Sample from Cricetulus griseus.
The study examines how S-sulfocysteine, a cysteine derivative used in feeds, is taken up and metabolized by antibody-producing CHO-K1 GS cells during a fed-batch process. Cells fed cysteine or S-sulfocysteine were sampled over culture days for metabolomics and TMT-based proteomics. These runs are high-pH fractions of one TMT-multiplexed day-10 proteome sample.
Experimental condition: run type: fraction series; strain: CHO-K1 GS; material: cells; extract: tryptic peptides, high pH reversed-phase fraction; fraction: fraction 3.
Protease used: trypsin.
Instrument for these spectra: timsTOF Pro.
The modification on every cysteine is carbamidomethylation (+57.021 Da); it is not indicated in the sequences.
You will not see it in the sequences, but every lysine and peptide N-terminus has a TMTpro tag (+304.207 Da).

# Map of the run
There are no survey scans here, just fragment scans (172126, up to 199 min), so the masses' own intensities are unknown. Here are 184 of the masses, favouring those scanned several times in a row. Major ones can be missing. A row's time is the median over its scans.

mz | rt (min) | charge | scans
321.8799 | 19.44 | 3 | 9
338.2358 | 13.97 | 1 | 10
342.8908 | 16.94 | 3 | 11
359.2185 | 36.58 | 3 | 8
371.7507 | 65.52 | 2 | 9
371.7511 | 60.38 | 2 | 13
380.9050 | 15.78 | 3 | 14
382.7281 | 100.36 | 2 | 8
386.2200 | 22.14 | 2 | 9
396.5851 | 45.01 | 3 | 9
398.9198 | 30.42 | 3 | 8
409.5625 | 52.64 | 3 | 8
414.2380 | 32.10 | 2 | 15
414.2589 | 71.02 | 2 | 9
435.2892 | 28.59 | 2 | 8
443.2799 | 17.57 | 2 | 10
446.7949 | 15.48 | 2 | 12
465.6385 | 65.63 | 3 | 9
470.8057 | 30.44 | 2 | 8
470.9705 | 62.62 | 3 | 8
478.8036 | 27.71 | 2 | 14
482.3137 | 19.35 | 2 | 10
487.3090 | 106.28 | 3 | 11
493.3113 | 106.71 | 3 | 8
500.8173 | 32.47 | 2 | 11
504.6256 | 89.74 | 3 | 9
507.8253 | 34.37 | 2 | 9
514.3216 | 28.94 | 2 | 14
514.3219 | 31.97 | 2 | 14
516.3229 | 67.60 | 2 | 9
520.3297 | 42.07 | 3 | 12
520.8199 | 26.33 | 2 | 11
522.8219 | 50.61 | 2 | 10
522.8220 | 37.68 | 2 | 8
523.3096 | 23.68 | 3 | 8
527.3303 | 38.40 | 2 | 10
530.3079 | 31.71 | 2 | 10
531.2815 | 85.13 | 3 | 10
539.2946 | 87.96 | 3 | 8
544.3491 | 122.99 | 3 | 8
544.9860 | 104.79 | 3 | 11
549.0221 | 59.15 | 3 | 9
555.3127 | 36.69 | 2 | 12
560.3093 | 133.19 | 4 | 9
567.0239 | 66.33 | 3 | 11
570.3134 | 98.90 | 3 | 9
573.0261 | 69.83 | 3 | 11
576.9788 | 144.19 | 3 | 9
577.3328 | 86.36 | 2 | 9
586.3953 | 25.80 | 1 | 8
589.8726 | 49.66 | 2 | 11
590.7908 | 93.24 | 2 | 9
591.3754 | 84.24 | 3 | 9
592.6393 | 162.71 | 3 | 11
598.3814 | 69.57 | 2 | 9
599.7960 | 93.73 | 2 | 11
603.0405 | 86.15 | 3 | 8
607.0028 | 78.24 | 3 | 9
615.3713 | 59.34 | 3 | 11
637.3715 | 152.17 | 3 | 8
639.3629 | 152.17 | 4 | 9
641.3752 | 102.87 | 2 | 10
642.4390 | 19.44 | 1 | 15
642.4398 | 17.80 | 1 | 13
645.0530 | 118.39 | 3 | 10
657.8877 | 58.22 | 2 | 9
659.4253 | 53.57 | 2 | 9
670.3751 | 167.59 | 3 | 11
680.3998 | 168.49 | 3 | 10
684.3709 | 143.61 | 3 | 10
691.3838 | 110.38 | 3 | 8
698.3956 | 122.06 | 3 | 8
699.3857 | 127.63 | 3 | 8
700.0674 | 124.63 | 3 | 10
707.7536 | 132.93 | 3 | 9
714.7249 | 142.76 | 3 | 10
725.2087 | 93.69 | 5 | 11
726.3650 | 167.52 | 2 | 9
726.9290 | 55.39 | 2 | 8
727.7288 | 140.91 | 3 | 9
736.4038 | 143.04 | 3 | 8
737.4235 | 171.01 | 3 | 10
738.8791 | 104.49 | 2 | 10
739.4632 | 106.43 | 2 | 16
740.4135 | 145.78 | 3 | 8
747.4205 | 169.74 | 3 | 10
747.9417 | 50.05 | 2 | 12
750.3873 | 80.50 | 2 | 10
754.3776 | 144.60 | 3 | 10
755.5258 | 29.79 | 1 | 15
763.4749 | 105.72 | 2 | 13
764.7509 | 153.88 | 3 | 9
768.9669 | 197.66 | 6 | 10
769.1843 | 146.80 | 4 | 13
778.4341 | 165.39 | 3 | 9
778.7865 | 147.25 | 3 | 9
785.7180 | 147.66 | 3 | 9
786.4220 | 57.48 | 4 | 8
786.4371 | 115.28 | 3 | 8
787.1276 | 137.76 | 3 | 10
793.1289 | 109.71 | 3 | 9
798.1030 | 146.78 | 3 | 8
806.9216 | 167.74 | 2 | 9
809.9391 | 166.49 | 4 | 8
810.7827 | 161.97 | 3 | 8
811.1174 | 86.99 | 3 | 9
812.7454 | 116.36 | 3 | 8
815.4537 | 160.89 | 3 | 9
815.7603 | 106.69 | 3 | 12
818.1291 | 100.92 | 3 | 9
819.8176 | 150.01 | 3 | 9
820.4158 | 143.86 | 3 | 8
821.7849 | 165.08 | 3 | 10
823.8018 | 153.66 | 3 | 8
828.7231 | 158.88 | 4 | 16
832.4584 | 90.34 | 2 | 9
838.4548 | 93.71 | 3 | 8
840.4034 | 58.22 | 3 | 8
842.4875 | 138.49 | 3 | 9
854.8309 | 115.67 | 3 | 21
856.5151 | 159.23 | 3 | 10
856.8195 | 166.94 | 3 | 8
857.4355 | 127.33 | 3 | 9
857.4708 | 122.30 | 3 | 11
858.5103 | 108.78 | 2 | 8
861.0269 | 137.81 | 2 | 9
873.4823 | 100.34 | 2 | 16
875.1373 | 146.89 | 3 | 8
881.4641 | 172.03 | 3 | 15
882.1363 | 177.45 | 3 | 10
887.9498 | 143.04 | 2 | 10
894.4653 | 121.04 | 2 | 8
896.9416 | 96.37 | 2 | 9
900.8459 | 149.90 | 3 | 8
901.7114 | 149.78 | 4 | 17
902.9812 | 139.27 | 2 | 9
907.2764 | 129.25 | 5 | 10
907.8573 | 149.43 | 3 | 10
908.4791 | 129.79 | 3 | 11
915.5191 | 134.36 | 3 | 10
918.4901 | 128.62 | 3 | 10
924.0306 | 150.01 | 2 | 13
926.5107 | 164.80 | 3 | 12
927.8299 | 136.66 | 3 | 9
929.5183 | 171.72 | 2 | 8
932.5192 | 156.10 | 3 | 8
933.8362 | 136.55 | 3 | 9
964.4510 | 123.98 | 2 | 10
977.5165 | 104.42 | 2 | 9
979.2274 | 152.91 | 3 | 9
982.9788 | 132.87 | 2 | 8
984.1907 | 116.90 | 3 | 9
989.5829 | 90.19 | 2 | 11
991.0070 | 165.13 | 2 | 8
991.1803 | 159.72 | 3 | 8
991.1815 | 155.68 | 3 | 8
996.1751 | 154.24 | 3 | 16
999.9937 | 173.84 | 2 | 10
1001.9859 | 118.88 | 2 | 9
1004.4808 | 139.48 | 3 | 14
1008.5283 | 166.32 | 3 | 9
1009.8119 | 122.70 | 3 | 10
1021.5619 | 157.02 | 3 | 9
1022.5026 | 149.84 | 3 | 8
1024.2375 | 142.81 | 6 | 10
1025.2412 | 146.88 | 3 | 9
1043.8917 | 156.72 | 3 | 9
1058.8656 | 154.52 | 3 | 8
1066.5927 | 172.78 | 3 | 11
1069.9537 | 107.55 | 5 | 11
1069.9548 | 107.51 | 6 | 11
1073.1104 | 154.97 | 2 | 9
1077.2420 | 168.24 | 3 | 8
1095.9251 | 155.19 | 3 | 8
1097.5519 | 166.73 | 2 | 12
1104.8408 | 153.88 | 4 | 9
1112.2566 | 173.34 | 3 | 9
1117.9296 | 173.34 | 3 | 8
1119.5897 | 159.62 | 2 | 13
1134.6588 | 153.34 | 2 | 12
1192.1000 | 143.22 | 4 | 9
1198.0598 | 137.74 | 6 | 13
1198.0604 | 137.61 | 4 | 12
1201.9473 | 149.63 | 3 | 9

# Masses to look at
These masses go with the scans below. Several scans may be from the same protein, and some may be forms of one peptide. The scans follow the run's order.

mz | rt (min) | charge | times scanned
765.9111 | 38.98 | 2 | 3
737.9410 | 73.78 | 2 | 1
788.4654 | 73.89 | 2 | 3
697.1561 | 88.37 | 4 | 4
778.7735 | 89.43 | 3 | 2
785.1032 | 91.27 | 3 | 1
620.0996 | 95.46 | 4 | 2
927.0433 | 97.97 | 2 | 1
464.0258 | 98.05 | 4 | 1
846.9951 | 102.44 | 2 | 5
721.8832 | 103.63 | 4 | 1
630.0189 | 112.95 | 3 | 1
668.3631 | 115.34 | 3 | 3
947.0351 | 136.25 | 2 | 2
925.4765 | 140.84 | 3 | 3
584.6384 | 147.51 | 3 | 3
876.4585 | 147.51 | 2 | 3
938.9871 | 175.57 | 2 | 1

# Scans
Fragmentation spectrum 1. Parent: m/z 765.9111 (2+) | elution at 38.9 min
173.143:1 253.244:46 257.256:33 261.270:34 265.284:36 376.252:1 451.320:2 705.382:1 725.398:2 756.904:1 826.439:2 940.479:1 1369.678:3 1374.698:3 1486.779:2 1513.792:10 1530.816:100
Call: ANTNTCNK
Match confidence: good
Also possible: none close
Annotated peaks: 376.252: b1; 451.320: y1; 705.382: b4; 725.398: y3; 756.904: p-H2O²⁺; 826.439: y4; 940.479: y5; 1530.816: p

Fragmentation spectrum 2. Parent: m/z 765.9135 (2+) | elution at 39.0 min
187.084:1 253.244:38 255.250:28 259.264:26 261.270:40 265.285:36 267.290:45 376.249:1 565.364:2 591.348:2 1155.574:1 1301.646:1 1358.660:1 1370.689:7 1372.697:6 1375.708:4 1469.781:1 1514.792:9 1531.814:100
Call: ANTNTCNK
Match confidence: tentative
Also possible: none close
Annotated peaks: 376.249: b1; 565.364: y2; 591.348: b3; 1155.574: y7

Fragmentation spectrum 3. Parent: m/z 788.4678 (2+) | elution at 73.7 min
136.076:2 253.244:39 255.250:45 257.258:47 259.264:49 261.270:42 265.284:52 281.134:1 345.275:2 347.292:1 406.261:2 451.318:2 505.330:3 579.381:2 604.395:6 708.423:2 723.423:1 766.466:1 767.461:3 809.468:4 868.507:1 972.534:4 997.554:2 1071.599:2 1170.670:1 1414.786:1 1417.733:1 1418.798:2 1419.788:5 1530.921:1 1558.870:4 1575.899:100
Call: TVVYTEQK
Match confidence: good
Also possible: none close
Annotated peaks: 136.076: Imm-Y; 406.261: b1; 451.318: y1; 505.330: b2; 579.381: y2; 604.395: b3; 708.423: y3; 767.461: b4; 809.468: y4; 868.507: b5; 972.534: y5; 997.554: b6; 1071.599: y6; 1170.670: y7

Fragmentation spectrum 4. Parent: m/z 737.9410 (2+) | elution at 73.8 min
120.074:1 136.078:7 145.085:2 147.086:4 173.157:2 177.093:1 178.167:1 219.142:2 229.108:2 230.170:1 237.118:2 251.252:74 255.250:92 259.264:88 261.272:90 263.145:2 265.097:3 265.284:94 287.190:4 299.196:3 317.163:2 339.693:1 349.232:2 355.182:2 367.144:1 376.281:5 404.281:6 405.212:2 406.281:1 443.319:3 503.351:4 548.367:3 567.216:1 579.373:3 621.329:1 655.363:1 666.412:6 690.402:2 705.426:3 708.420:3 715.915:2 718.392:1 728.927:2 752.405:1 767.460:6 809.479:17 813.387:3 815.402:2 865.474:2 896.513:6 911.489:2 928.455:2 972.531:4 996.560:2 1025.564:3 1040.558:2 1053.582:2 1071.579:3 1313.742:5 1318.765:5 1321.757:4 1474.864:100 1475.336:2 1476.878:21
Call: VVYTEQK
Match confidence: tentative
Also possible: none close
Annotated peaks: 136.078: Imm-Y; 376.281: a1; 404.281: b1; 503.351: b2; 579.373: y2; 666.412: b3; 690.402: y3-H2O; 708.420: y3; 728.927: p-H2O²⁺; 767.460: b4; 809.479: y4; 896.513: b5; 972.531: y5; 1053.582: y6-H2O; 1474.864: p

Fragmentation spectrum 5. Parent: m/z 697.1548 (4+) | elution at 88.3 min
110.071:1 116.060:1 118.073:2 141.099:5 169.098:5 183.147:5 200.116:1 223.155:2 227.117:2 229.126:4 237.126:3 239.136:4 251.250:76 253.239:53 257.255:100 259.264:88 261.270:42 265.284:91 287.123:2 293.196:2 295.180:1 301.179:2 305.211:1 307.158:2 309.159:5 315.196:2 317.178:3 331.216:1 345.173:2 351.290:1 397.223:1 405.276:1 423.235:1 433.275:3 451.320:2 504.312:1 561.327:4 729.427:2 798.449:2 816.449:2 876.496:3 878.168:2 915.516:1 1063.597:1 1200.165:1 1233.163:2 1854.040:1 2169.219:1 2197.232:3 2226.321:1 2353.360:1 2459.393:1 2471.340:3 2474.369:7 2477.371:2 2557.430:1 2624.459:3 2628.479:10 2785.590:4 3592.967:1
Call: QAGPASVPLRSEEEFKK
Match confidence: good
Also possible: none close
Annotated peaks: 405.276: a1; 433.275: b1; 451.320: y1; 504.312: b2; 561.327: b3; 729.427: b5; 798.449: b6-H2O; 816.449: b6; 915.516: b7; 1854.040: y10-NH3; 2353.360: y16

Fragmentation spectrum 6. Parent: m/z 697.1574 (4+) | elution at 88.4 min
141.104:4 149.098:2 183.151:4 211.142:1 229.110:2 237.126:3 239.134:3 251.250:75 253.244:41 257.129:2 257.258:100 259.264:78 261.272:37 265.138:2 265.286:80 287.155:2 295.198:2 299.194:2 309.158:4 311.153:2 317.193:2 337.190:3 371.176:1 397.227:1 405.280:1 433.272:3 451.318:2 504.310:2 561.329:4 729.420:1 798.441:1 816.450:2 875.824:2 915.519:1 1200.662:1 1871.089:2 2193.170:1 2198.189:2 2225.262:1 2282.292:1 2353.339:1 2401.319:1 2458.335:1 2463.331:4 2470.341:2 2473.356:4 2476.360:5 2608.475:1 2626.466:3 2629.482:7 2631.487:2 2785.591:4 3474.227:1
The same precursor as scan 5 and at about the same time. Recurring here: scan 5's b1, b2, b3, b5, b6, b7, y1 and y16.
Call: QAGPASVPLRSEEEFKK
Match confidence: good
Also possible: none close
Annotated peaks: 405.280: a1; 433.272: b1; 451.318: y1; 504.310: b2; 561.329: b3; 729.420: b5; 798.441: b6-H2O; 816.450: b6; 915.519: b7; 1871.089: y10; 2225.262: y14; 2282.292: y15; 2353.339: y16; 2785.591: p

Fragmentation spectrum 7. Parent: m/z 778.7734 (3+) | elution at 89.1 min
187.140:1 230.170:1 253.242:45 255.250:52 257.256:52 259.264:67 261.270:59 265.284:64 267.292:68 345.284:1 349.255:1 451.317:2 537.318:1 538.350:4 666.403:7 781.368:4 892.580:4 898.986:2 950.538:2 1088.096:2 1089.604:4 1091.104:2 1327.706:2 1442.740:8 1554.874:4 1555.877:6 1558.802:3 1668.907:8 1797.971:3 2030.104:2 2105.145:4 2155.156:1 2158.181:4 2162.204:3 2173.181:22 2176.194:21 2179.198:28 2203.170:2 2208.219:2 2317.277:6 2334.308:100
Call: MTEDNKDLIQSK
Match confidence: fair
Also possible: none close
Annotated peaks: 451.317: y1; 538.350: y2; 666.403: y3; 781.368: b4; 892.580: y5; 898.986: b10²⁺; 1327.706: b6; 1442.740: b7; 1668.907: b9; 2334.308: p

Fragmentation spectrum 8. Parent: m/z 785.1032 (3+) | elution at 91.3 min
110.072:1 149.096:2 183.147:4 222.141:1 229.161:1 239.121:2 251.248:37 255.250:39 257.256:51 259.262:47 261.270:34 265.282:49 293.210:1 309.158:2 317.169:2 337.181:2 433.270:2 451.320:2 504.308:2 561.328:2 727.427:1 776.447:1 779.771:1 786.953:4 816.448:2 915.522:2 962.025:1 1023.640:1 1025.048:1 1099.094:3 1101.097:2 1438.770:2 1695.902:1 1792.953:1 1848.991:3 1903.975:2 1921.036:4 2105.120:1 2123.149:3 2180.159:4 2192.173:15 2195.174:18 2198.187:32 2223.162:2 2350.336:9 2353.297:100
Against scan 5, this peptide measures about 432.30 Da lighter. The peaks in common include scan 5's b1, b2, b3, b6, b7 and y1. Shifted by that mass: that scan's y16 to 1921.036 (y15 here).
Call: QAGPASVPLRSEEEFK
Match confidence: good
Also possible: none close
Annotated peaks: 433.270: b1; 451.320: y1; 504.308: b2; 561.328: b3; 727.427: y3; 816.448: b6; 915.522: b7; 1438.770: y9; 1695.902: y12; 1792.953: y13; 1903.975: y15-NH3; 1921.036: y15; 2353.297: p

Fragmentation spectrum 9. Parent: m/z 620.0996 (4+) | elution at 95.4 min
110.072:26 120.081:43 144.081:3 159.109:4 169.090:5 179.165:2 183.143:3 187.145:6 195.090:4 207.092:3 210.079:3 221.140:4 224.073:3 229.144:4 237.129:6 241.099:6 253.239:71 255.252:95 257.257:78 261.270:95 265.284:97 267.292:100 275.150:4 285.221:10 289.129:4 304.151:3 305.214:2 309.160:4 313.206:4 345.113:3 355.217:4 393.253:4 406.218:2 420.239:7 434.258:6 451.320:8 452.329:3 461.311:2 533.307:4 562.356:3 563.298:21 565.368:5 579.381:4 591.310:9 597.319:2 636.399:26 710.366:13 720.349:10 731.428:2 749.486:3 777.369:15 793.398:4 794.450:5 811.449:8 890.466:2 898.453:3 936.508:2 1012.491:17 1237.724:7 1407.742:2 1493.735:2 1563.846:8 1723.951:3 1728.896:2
Call: DNGEGITLFRPSHLANK
Match confidence: firm
Also possible: none close
Annotated peaks: 110.072: Imm-H; 120.081: Imm-F; 305.214: tag ion; 420.239: b1; 451.320: y1; 565.368: y2; 591.310: b3; 636.399: y3; 720.349: b4; 749.486: y4; 777.369: b5; 890.466: b6; 1407.742: b10; 1728.896: b13

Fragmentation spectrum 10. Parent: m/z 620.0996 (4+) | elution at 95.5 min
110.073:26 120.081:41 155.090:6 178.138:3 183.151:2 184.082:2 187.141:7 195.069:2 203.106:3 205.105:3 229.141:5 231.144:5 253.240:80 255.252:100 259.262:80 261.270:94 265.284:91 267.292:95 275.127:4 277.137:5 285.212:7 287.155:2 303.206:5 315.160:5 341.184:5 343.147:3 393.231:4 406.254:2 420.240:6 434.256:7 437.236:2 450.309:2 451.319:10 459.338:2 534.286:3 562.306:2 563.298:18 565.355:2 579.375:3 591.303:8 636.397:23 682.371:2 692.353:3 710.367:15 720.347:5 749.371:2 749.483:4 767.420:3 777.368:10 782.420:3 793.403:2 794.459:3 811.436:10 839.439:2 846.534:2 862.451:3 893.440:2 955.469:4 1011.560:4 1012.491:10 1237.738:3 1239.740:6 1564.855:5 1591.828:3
Same precursor as scan 9 and at about the same time. Shared peaks include that scan's b1, b3, b4, b5, y1, y2, y3 and y4.
Call: DNGEGITLFRPSHLANK
Match confidence: firm
Also possible: none close
Annotated peaks: 110.073: Imm-H; 120.081: Imm-F; 420.240: b1; 451.319: y1; 534.286: b2; 565.355: y2; 591.303: b3; 636.397: y3; 692.353: a4; 720.347: b4; 749.371: a5; 749.483: y4; 777.368: b5; 794.459: y11²⁺; 1591.828: b12

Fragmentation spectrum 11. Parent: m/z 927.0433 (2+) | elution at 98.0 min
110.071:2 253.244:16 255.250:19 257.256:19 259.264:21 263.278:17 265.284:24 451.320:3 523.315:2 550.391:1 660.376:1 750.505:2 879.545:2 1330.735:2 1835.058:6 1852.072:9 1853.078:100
Call: FAHTNVESLVK
Match confidence: good
Also possible: none close
Annotated peaks: 110.071: Imm-H; 451.320: y1; 523.315: b2; 550.391: y2; 660.376: b3; 750.505: y4; 879.545: y5; 1853.078: p

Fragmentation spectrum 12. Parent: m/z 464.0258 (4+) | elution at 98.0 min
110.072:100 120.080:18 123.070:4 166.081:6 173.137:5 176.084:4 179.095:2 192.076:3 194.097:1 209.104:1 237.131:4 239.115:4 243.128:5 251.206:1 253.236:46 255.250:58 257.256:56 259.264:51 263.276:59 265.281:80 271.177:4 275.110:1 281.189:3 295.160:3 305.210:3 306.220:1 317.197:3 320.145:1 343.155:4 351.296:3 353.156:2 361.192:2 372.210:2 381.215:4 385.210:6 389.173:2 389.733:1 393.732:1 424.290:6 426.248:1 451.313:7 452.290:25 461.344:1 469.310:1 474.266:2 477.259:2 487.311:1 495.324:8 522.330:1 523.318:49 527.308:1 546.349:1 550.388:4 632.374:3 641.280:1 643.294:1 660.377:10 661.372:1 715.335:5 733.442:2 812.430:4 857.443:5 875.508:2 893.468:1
Same neutral mass as scan 11, in a different charge state and at about the same time. The peaks in common include scan 11's b2, b3, y1 and y2.
Call: FAHTNVESLVK
Match confidence: firm
Also possible: none close
Annotated peaks: 110.072: Imm-H; 120.080: Imm-F; 353.156: int HTN; 372.210: b4-H2O²⁺; 381.215: b4²⁺; 424.290: a1; 451.313: y1; 495.324: a2; 523.318: b2; 550.388: y2; 632.374: a3; 660.377: b3

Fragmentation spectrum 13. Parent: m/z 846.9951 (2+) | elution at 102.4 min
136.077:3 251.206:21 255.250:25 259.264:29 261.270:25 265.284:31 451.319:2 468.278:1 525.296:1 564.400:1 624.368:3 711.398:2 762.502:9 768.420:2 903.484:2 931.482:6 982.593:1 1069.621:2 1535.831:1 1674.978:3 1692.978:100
Call: YGVSGYPTLK
Match confidence: good
Also possible: none close
Annotated peaks: 136.077: Imm-Y; 451.319: y1; 468.278: b1; 525.296: b2; 564.400: y2; 624.368: b3; 711.398: b4; 762.502: y4; 768.420: b5; 903.484: a6; 931.482: b6; 982.593: y6; 1069.621: y7; 1692.978: p

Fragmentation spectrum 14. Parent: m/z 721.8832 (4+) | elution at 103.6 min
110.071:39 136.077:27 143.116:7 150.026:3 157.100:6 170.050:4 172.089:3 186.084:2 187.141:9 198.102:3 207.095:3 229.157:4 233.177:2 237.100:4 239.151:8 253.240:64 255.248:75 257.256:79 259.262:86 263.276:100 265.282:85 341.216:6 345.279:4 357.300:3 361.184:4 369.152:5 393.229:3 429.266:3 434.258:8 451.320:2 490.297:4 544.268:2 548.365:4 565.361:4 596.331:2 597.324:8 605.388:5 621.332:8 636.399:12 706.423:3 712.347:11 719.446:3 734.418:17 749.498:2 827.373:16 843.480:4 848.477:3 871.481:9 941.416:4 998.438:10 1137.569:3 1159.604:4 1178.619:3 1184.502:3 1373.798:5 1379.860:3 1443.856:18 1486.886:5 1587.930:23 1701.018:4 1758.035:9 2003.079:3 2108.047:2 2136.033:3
Compared with scan 9, the neutral mass is about 407.13 Da heavier. The peaks in common include scan 9's y1, y2 and y3. Moved by the same mass: scan 9's b1 to 827.373 (b4 here), b3 to 998.438 (b6 here), b5 to 1184.502 (b8 here), b13 to 2136.033 (b16 here).
Call: EYDDNGEGITLFRPSHLANK
Match confidence: firm
Also possible: none close
Annotated peaks: 110.071: Imm-H; 136.077: Imm-Y; 434.258: b1; 451.320: y1; 565.361: y2; 597.324: b2; 636.399: y3; 712.347: b3; 827.373: b4; 941.416: b5; 998.438: b6; 1184.502: b8; 1373.798: y9; 1486.886: y10; 1587.930: y11; 1701.018: y12; 1758.035: y13; 2108.047: a16; 2136.033: b16
Probably mixed in: GQMLHIPTMENGPK, charge 3, m/z 721.06; its peaks: 490.297: b2; 621.332: b3; 734.418: b4; 848.477: y5; 871.481: b5

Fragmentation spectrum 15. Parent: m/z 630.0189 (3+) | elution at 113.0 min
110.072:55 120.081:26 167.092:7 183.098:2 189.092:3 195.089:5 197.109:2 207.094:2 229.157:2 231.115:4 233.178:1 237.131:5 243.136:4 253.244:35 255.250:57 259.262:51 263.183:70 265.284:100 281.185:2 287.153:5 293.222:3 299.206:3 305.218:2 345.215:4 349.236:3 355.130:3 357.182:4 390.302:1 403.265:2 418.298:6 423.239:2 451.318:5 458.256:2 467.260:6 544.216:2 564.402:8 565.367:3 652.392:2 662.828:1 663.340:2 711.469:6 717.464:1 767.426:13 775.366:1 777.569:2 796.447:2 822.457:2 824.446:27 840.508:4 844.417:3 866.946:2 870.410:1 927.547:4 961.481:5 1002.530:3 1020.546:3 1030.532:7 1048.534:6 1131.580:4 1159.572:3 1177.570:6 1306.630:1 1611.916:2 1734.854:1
Call: LFSDGHSEFLK
Match confidence: firm
Also possible: none close
Annotated peaks: 110.072: Imm-H; 120.081: Imm-F; 390.302: a1; 418.298: b1; 451.318: y1; 564.402: y2; 565.367: b2; 652.392: b3; 662.828: b9²⁺; 711.469: y3; 767.426: b4; 796.447: a5; 824.446: b5; 840.508: y4; 927.547: y5; 1020.546: a7; 1030.532: b7-H2O; 1048.534: b7; 1159.572: b8-H2O; 1177.570: b8; 1306.630: b9-H2O

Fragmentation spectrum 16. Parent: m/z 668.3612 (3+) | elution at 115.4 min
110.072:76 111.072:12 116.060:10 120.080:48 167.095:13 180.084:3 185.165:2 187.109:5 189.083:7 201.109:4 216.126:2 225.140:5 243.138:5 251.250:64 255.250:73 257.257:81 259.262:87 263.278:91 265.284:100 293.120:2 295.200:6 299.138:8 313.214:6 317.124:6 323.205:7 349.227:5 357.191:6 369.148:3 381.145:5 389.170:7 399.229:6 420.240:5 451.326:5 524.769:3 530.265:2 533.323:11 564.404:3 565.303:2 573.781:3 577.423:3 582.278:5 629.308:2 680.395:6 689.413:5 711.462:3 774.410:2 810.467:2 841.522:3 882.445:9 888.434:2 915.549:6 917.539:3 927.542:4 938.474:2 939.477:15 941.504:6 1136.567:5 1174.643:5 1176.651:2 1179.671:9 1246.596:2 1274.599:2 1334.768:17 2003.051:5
Relative to scan 15, the neutral mass is about 115.03 Da heavier. Shared peaks include that scan's y1, y2, y3 and y5. Shifted by that mass: that scan's b1 to 533.323 (b2 here), b2 to 680.395 (b3 here), b4 to 882.445 (b5 here), b5 to 939.477 (b6 here).
Call: DLFSDGHSEFLK
Match confidence: firm
Also possible: none close
Annotated peaks: 110.072: Imm-H; 120.080: Imm-F; 420.240: b1; 451.326: y1; 533.323: b2; 564.404: y2; 582.278: b8²⁺; 680.395: b3; 711.462: y3; 882.445: b5; 927.542: y5; 939.477: b6; 1274.599: b9-H2O

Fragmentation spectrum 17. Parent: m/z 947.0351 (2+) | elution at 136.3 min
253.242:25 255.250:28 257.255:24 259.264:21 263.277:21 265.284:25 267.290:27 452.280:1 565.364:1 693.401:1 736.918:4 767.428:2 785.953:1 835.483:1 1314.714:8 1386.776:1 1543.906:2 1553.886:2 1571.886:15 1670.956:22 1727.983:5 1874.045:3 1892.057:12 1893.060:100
Call: FISDKDASVVGF
Match confidence: good
Also possible: none close
Annotated peaks: 452.280: b1; 565.364: b2; 693.401: b7²⁺; 736.918: b8²⁺; 767.428: b4; 1553.886: b9-H2O; 1571.886: b9; 1670.956: b10; 1727.983: b11; 1893.060: p

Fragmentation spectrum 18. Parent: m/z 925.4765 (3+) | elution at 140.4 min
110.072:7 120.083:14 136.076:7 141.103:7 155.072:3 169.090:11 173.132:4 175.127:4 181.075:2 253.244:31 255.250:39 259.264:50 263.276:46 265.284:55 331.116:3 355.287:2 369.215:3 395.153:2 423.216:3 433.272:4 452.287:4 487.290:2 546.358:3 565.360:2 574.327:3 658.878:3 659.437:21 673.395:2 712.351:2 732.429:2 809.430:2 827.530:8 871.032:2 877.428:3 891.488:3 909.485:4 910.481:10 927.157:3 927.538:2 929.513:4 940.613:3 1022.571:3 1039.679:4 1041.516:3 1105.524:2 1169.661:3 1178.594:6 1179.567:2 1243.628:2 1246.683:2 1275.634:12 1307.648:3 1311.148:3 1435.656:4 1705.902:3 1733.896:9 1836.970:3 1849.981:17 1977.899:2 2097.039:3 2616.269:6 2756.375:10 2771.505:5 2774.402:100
Call: FIQESIFGICPHMTEDNK
Match confidence: good
Also possible: none close
Annotated peaks: 110.072: Imm-H; 120.083: Imm-F; 452.287: b1; 565.360: b2; 809.430: y4; 891.488: b5-H2O; 909.485: b5; 910.481: y5; 1022.571: b6; 1041.516: y6; 1105.524: b16²⁺; 1169.661: b7; 1178.594: y7; 1275.634: y8; 1435.656: y9; 1705.902: a12; 1733.896: b12; 2774.402: p
Probably mixed in: QLIPALVNYSQGGEAQQVSQAIR, charge 3, m/z 925.51; its peaks: 546.358: b2; 574.327: y5; 659.437: b3; 673.395: y6; 827.530: b5; 929.513: y8; 940.613: b6; 1039.679: b7; 1243.628: y12

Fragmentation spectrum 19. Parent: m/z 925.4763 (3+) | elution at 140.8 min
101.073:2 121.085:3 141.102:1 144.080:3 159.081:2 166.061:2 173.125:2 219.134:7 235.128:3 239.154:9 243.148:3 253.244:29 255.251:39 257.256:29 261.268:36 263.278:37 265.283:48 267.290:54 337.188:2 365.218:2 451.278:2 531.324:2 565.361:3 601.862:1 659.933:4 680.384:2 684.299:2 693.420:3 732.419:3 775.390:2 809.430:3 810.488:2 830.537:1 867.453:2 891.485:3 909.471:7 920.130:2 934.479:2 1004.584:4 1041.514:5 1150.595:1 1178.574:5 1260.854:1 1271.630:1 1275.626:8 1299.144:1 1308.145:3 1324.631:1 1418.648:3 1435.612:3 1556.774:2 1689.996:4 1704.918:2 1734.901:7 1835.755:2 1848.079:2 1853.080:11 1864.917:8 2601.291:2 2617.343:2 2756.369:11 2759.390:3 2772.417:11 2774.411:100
Same precursor as scan 18 and at about the same time. Recurring here: that scan's b2, y4, y6, y7 and y8.
Call: FIQESIFGICPHMTEDNK
Match confidence: good
Also possible: none close
Annotated peaks: 565.361: b2; 680.384: y3; 693.420: b3; 809.430: y4; 867.453: b12²⁺; 891.485: b5-H2O; 1041.514: y6; 1178.574: y7; 1275.626: y8; 1418.648: y9-NH3; 1864.917: b13; 2774.411: p

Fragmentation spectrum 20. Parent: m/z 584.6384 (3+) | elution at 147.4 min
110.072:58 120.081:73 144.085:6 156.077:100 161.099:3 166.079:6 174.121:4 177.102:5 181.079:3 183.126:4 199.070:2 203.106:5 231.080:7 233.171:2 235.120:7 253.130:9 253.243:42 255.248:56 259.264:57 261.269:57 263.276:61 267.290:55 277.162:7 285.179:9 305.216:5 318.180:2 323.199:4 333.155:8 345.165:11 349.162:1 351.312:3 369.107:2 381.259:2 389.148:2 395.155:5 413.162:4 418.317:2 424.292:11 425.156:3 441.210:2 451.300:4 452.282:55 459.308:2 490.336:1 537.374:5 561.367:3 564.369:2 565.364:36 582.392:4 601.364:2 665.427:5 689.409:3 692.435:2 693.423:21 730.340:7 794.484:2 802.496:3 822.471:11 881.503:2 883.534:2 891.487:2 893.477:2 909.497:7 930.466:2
Against scan 18, the neutral mass is about 1022.51 Da lighter. Recurring here: that scan's b1, b2 and b5. Moved by the same mass: scan 18's y7 to 156.077 (y1 here).
Call: FIQESIFGICPH
Match confidence: firm
Also possible: none close
Annotated peaks: 110.072: Imm-H; 120.081: Imm-F; 156.077: y1; 235.120: y2-H2O; 253.130: y2; 305.216: tag ion; 318.180: int IFG; 413.162: y3; 424.292: a1; 452.282: b1; 537.374: a2; 565.364: b2; 665.427: a3; 693.423: b3; 730.340: y6; 822.471: b4; 881.503: a5; 891.487: b5-H2O; 909.497: b5; 930.466: y8

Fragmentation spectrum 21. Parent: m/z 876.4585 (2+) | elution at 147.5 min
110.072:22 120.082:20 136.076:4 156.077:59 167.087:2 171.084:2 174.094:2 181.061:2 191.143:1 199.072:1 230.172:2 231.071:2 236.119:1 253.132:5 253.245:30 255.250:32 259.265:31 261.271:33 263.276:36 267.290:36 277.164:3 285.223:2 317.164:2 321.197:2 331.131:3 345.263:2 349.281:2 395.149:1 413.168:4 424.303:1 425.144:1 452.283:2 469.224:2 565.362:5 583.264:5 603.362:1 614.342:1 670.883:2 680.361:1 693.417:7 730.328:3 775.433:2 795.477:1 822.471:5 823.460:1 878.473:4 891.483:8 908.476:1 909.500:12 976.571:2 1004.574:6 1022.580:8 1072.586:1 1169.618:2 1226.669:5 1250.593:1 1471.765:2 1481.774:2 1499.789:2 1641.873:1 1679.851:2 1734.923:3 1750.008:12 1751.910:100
The same neutral mass as scan 20, in a different charge state and at about the same time. Shared peaks include that scan's b2, b3, b4, b5, y1, y2, y3 and y6.
Call: FIQESIFGICPH
Match confidence: firm
Also possible: none close
Annotated peaks: 110.072: Imm-H; 120.082: Imm-F; 156.077: y1; 253.132: y2; 395.149: y3-H2O; 413.168: y3; 452.283: b1; 565.362: b2; 583.264: y5; 693.417: b3; 730.328: y6; 822.471: b4; 891.483: b5-H2O; 909.500: b5; 1004.574: b6-H2O; 1022.580: b6; 1226.669: b8; 1481.774: b10-H2O; 1499.789: b10; 1751.910: p

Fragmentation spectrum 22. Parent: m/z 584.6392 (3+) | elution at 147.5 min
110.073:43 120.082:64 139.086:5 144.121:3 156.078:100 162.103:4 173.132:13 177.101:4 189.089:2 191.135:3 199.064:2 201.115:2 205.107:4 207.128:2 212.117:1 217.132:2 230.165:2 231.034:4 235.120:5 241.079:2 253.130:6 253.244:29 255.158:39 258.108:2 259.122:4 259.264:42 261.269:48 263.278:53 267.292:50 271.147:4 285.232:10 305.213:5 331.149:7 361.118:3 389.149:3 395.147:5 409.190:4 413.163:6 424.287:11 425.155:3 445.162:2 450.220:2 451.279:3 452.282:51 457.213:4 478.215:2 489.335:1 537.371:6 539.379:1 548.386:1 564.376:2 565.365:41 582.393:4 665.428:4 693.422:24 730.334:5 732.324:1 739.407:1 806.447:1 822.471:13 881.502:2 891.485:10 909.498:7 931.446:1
The same precursor as scan 20 and at about the same time. Shared peaks include that scan's b2, b3, b4, b5, y1, y2, y3 and y6.
Call: FIQESIFGICPH
Match confidence: firm
Also possible: none close
Annotated peaks: 110.073: Imm-H; 120.082: Imm-F; 156.078: y1; 235.120: y2-H2O; 253.130: y2; 258.108: int QE; 305.213: tag ion; 395.147: y3-H2O; 413.163: y3; 424.287: a1; 452.282: b1; 478.215: int FGIC; 537.371: a2; 565.365: b2; 665.428: a3; 693.422: b3; 730.334: y6; 822.471: b4; 881.502: a5; 891.485: b5-H2O; 909.498: b5

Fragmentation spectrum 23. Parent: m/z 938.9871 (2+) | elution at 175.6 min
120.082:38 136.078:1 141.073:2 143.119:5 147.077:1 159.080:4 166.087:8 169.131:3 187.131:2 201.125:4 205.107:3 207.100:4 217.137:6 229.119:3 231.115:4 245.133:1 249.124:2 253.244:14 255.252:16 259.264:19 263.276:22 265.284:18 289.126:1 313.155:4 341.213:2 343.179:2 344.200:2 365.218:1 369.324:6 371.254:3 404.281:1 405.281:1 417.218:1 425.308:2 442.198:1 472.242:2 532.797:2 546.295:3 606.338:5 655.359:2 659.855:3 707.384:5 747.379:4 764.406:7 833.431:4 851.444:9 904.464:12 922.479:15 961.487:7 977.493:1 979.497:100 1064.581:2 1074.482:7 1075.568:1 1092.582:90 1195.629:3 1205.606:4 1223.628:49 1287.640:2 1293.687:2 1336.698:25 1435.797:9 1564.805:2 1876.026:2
Call: VSDTGSAGLMLVEFF
Match confidence: firm
Also possible: none close
Annotated peaks: 120.082: Imm-F; 166.087: y1; 217.137: int LM-CO; 229.119: int VE; 245.133: int LM; 313.155: y2; 344.200: int MLV; 404.281: b1; 442.198: y3; 606.338: b3; 707.384: b4; 764.406: b5; 833.431: b6-H2O; 851.444: b6; 904.464: b7-H2O; 922.479: b7; 961.487: b8-H2O; 979.497: b8; 1064.581: a9; 1092.582: b9; 1195.629: a10; 1205.606: b10-H2O; 1223.628: b10; 1336.698: b11; 1435.797: b12; 1564.805: b13

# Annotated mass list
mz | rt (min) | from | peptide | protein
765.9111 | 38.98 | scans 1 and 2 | ANTNTCNK | Protein disulfide-isomerase (A0A8C2LPG3)
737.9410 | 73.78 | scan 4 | VVYTEQK (only a guess) | Protein disulfide-isomerase (A0A8C2LPG3), if the peptide is right
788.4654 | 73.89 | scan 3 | TVVYTEQK | Protein disulfide-isomerase (A0A8C2LPG3)
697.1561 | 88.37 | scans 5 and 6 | QAGPASVPLRSEEEFKK | Protein disulfide-isomerase (A0A8C2LPG3)
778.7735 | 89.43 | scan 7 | MTEDNKDLIQSK (uncertain) | Protein disulfide-isomerase (A0A8C2LPG3), if the peptide is right
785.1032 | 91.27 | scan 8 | QAGPASVPLRSEEEFK | Protein disulfide-isomerase (A0A8C2LPG3)
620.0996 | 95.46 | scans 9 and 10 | DNGEGITLFRPSHLANK | Protein disulfide-isomerase (A0A8C2LPG3)
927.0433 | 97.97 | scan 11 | FAHTNVESLVK | Protein disulfide-isomerase (A0A8C2LPG3)
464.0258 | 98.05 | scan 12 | FAHTNVESLVK | Protein disulfide-isomerase (A0A8C2LPG3)
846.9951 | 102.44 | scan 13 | YGVSGYPTLK | Protein disulfide-isomerase (A0A8C2LPG3)
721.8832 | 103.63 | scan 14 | EYDDNGEGITLFRPSHLANK | Protein disulfide-isomerase (A0A8C2LPG3)
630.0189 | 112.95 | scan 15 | LFSDGHSEFLK | Protein disulfide-isomerase (A0A8C2LPG3)
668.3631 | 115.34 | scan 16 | DLFSDGHSEFLK | Protein disulfide-isomerase (A0A8C2LPG3)
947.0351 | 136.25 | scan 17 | FISDKDASVVGF | Protein disulfide-isomerase (A0A8C2LPG3)
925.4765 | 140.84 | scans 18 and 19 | FIQESIFGICPHMTEDNK | Protein disulfide-isomerase (A0A8C2LPG3)
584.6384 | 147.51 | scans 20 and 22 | FIQESIFGICPH | Protein disulfide-isomerase (A0A8C2LPG3)
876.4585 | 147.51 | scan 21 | FIQESIFGICPH | Protein disulfide-isomerase (A0A8C2LPG3)
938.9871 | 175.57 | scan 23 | VSDTGSAGLMLVEFF | Protein disulfide-isomerase (A0A8C2LPG3)

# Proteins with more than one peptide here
- Scans 1, 3, 5, 6, 8, 9, 10, 11, 12, 13, 14, 15, 16, 17, 18, 19, 20, 21, 22 and 23: 14 peptides of Protein disulfide-isomerase (A0A8C2LPG3). These scans cover residues 39-53, 87-104, 131-159, 162-173, 184-214, 219-226 and 235-252 of its 505 residues. Scans 2, 4 and 7 may belong here too.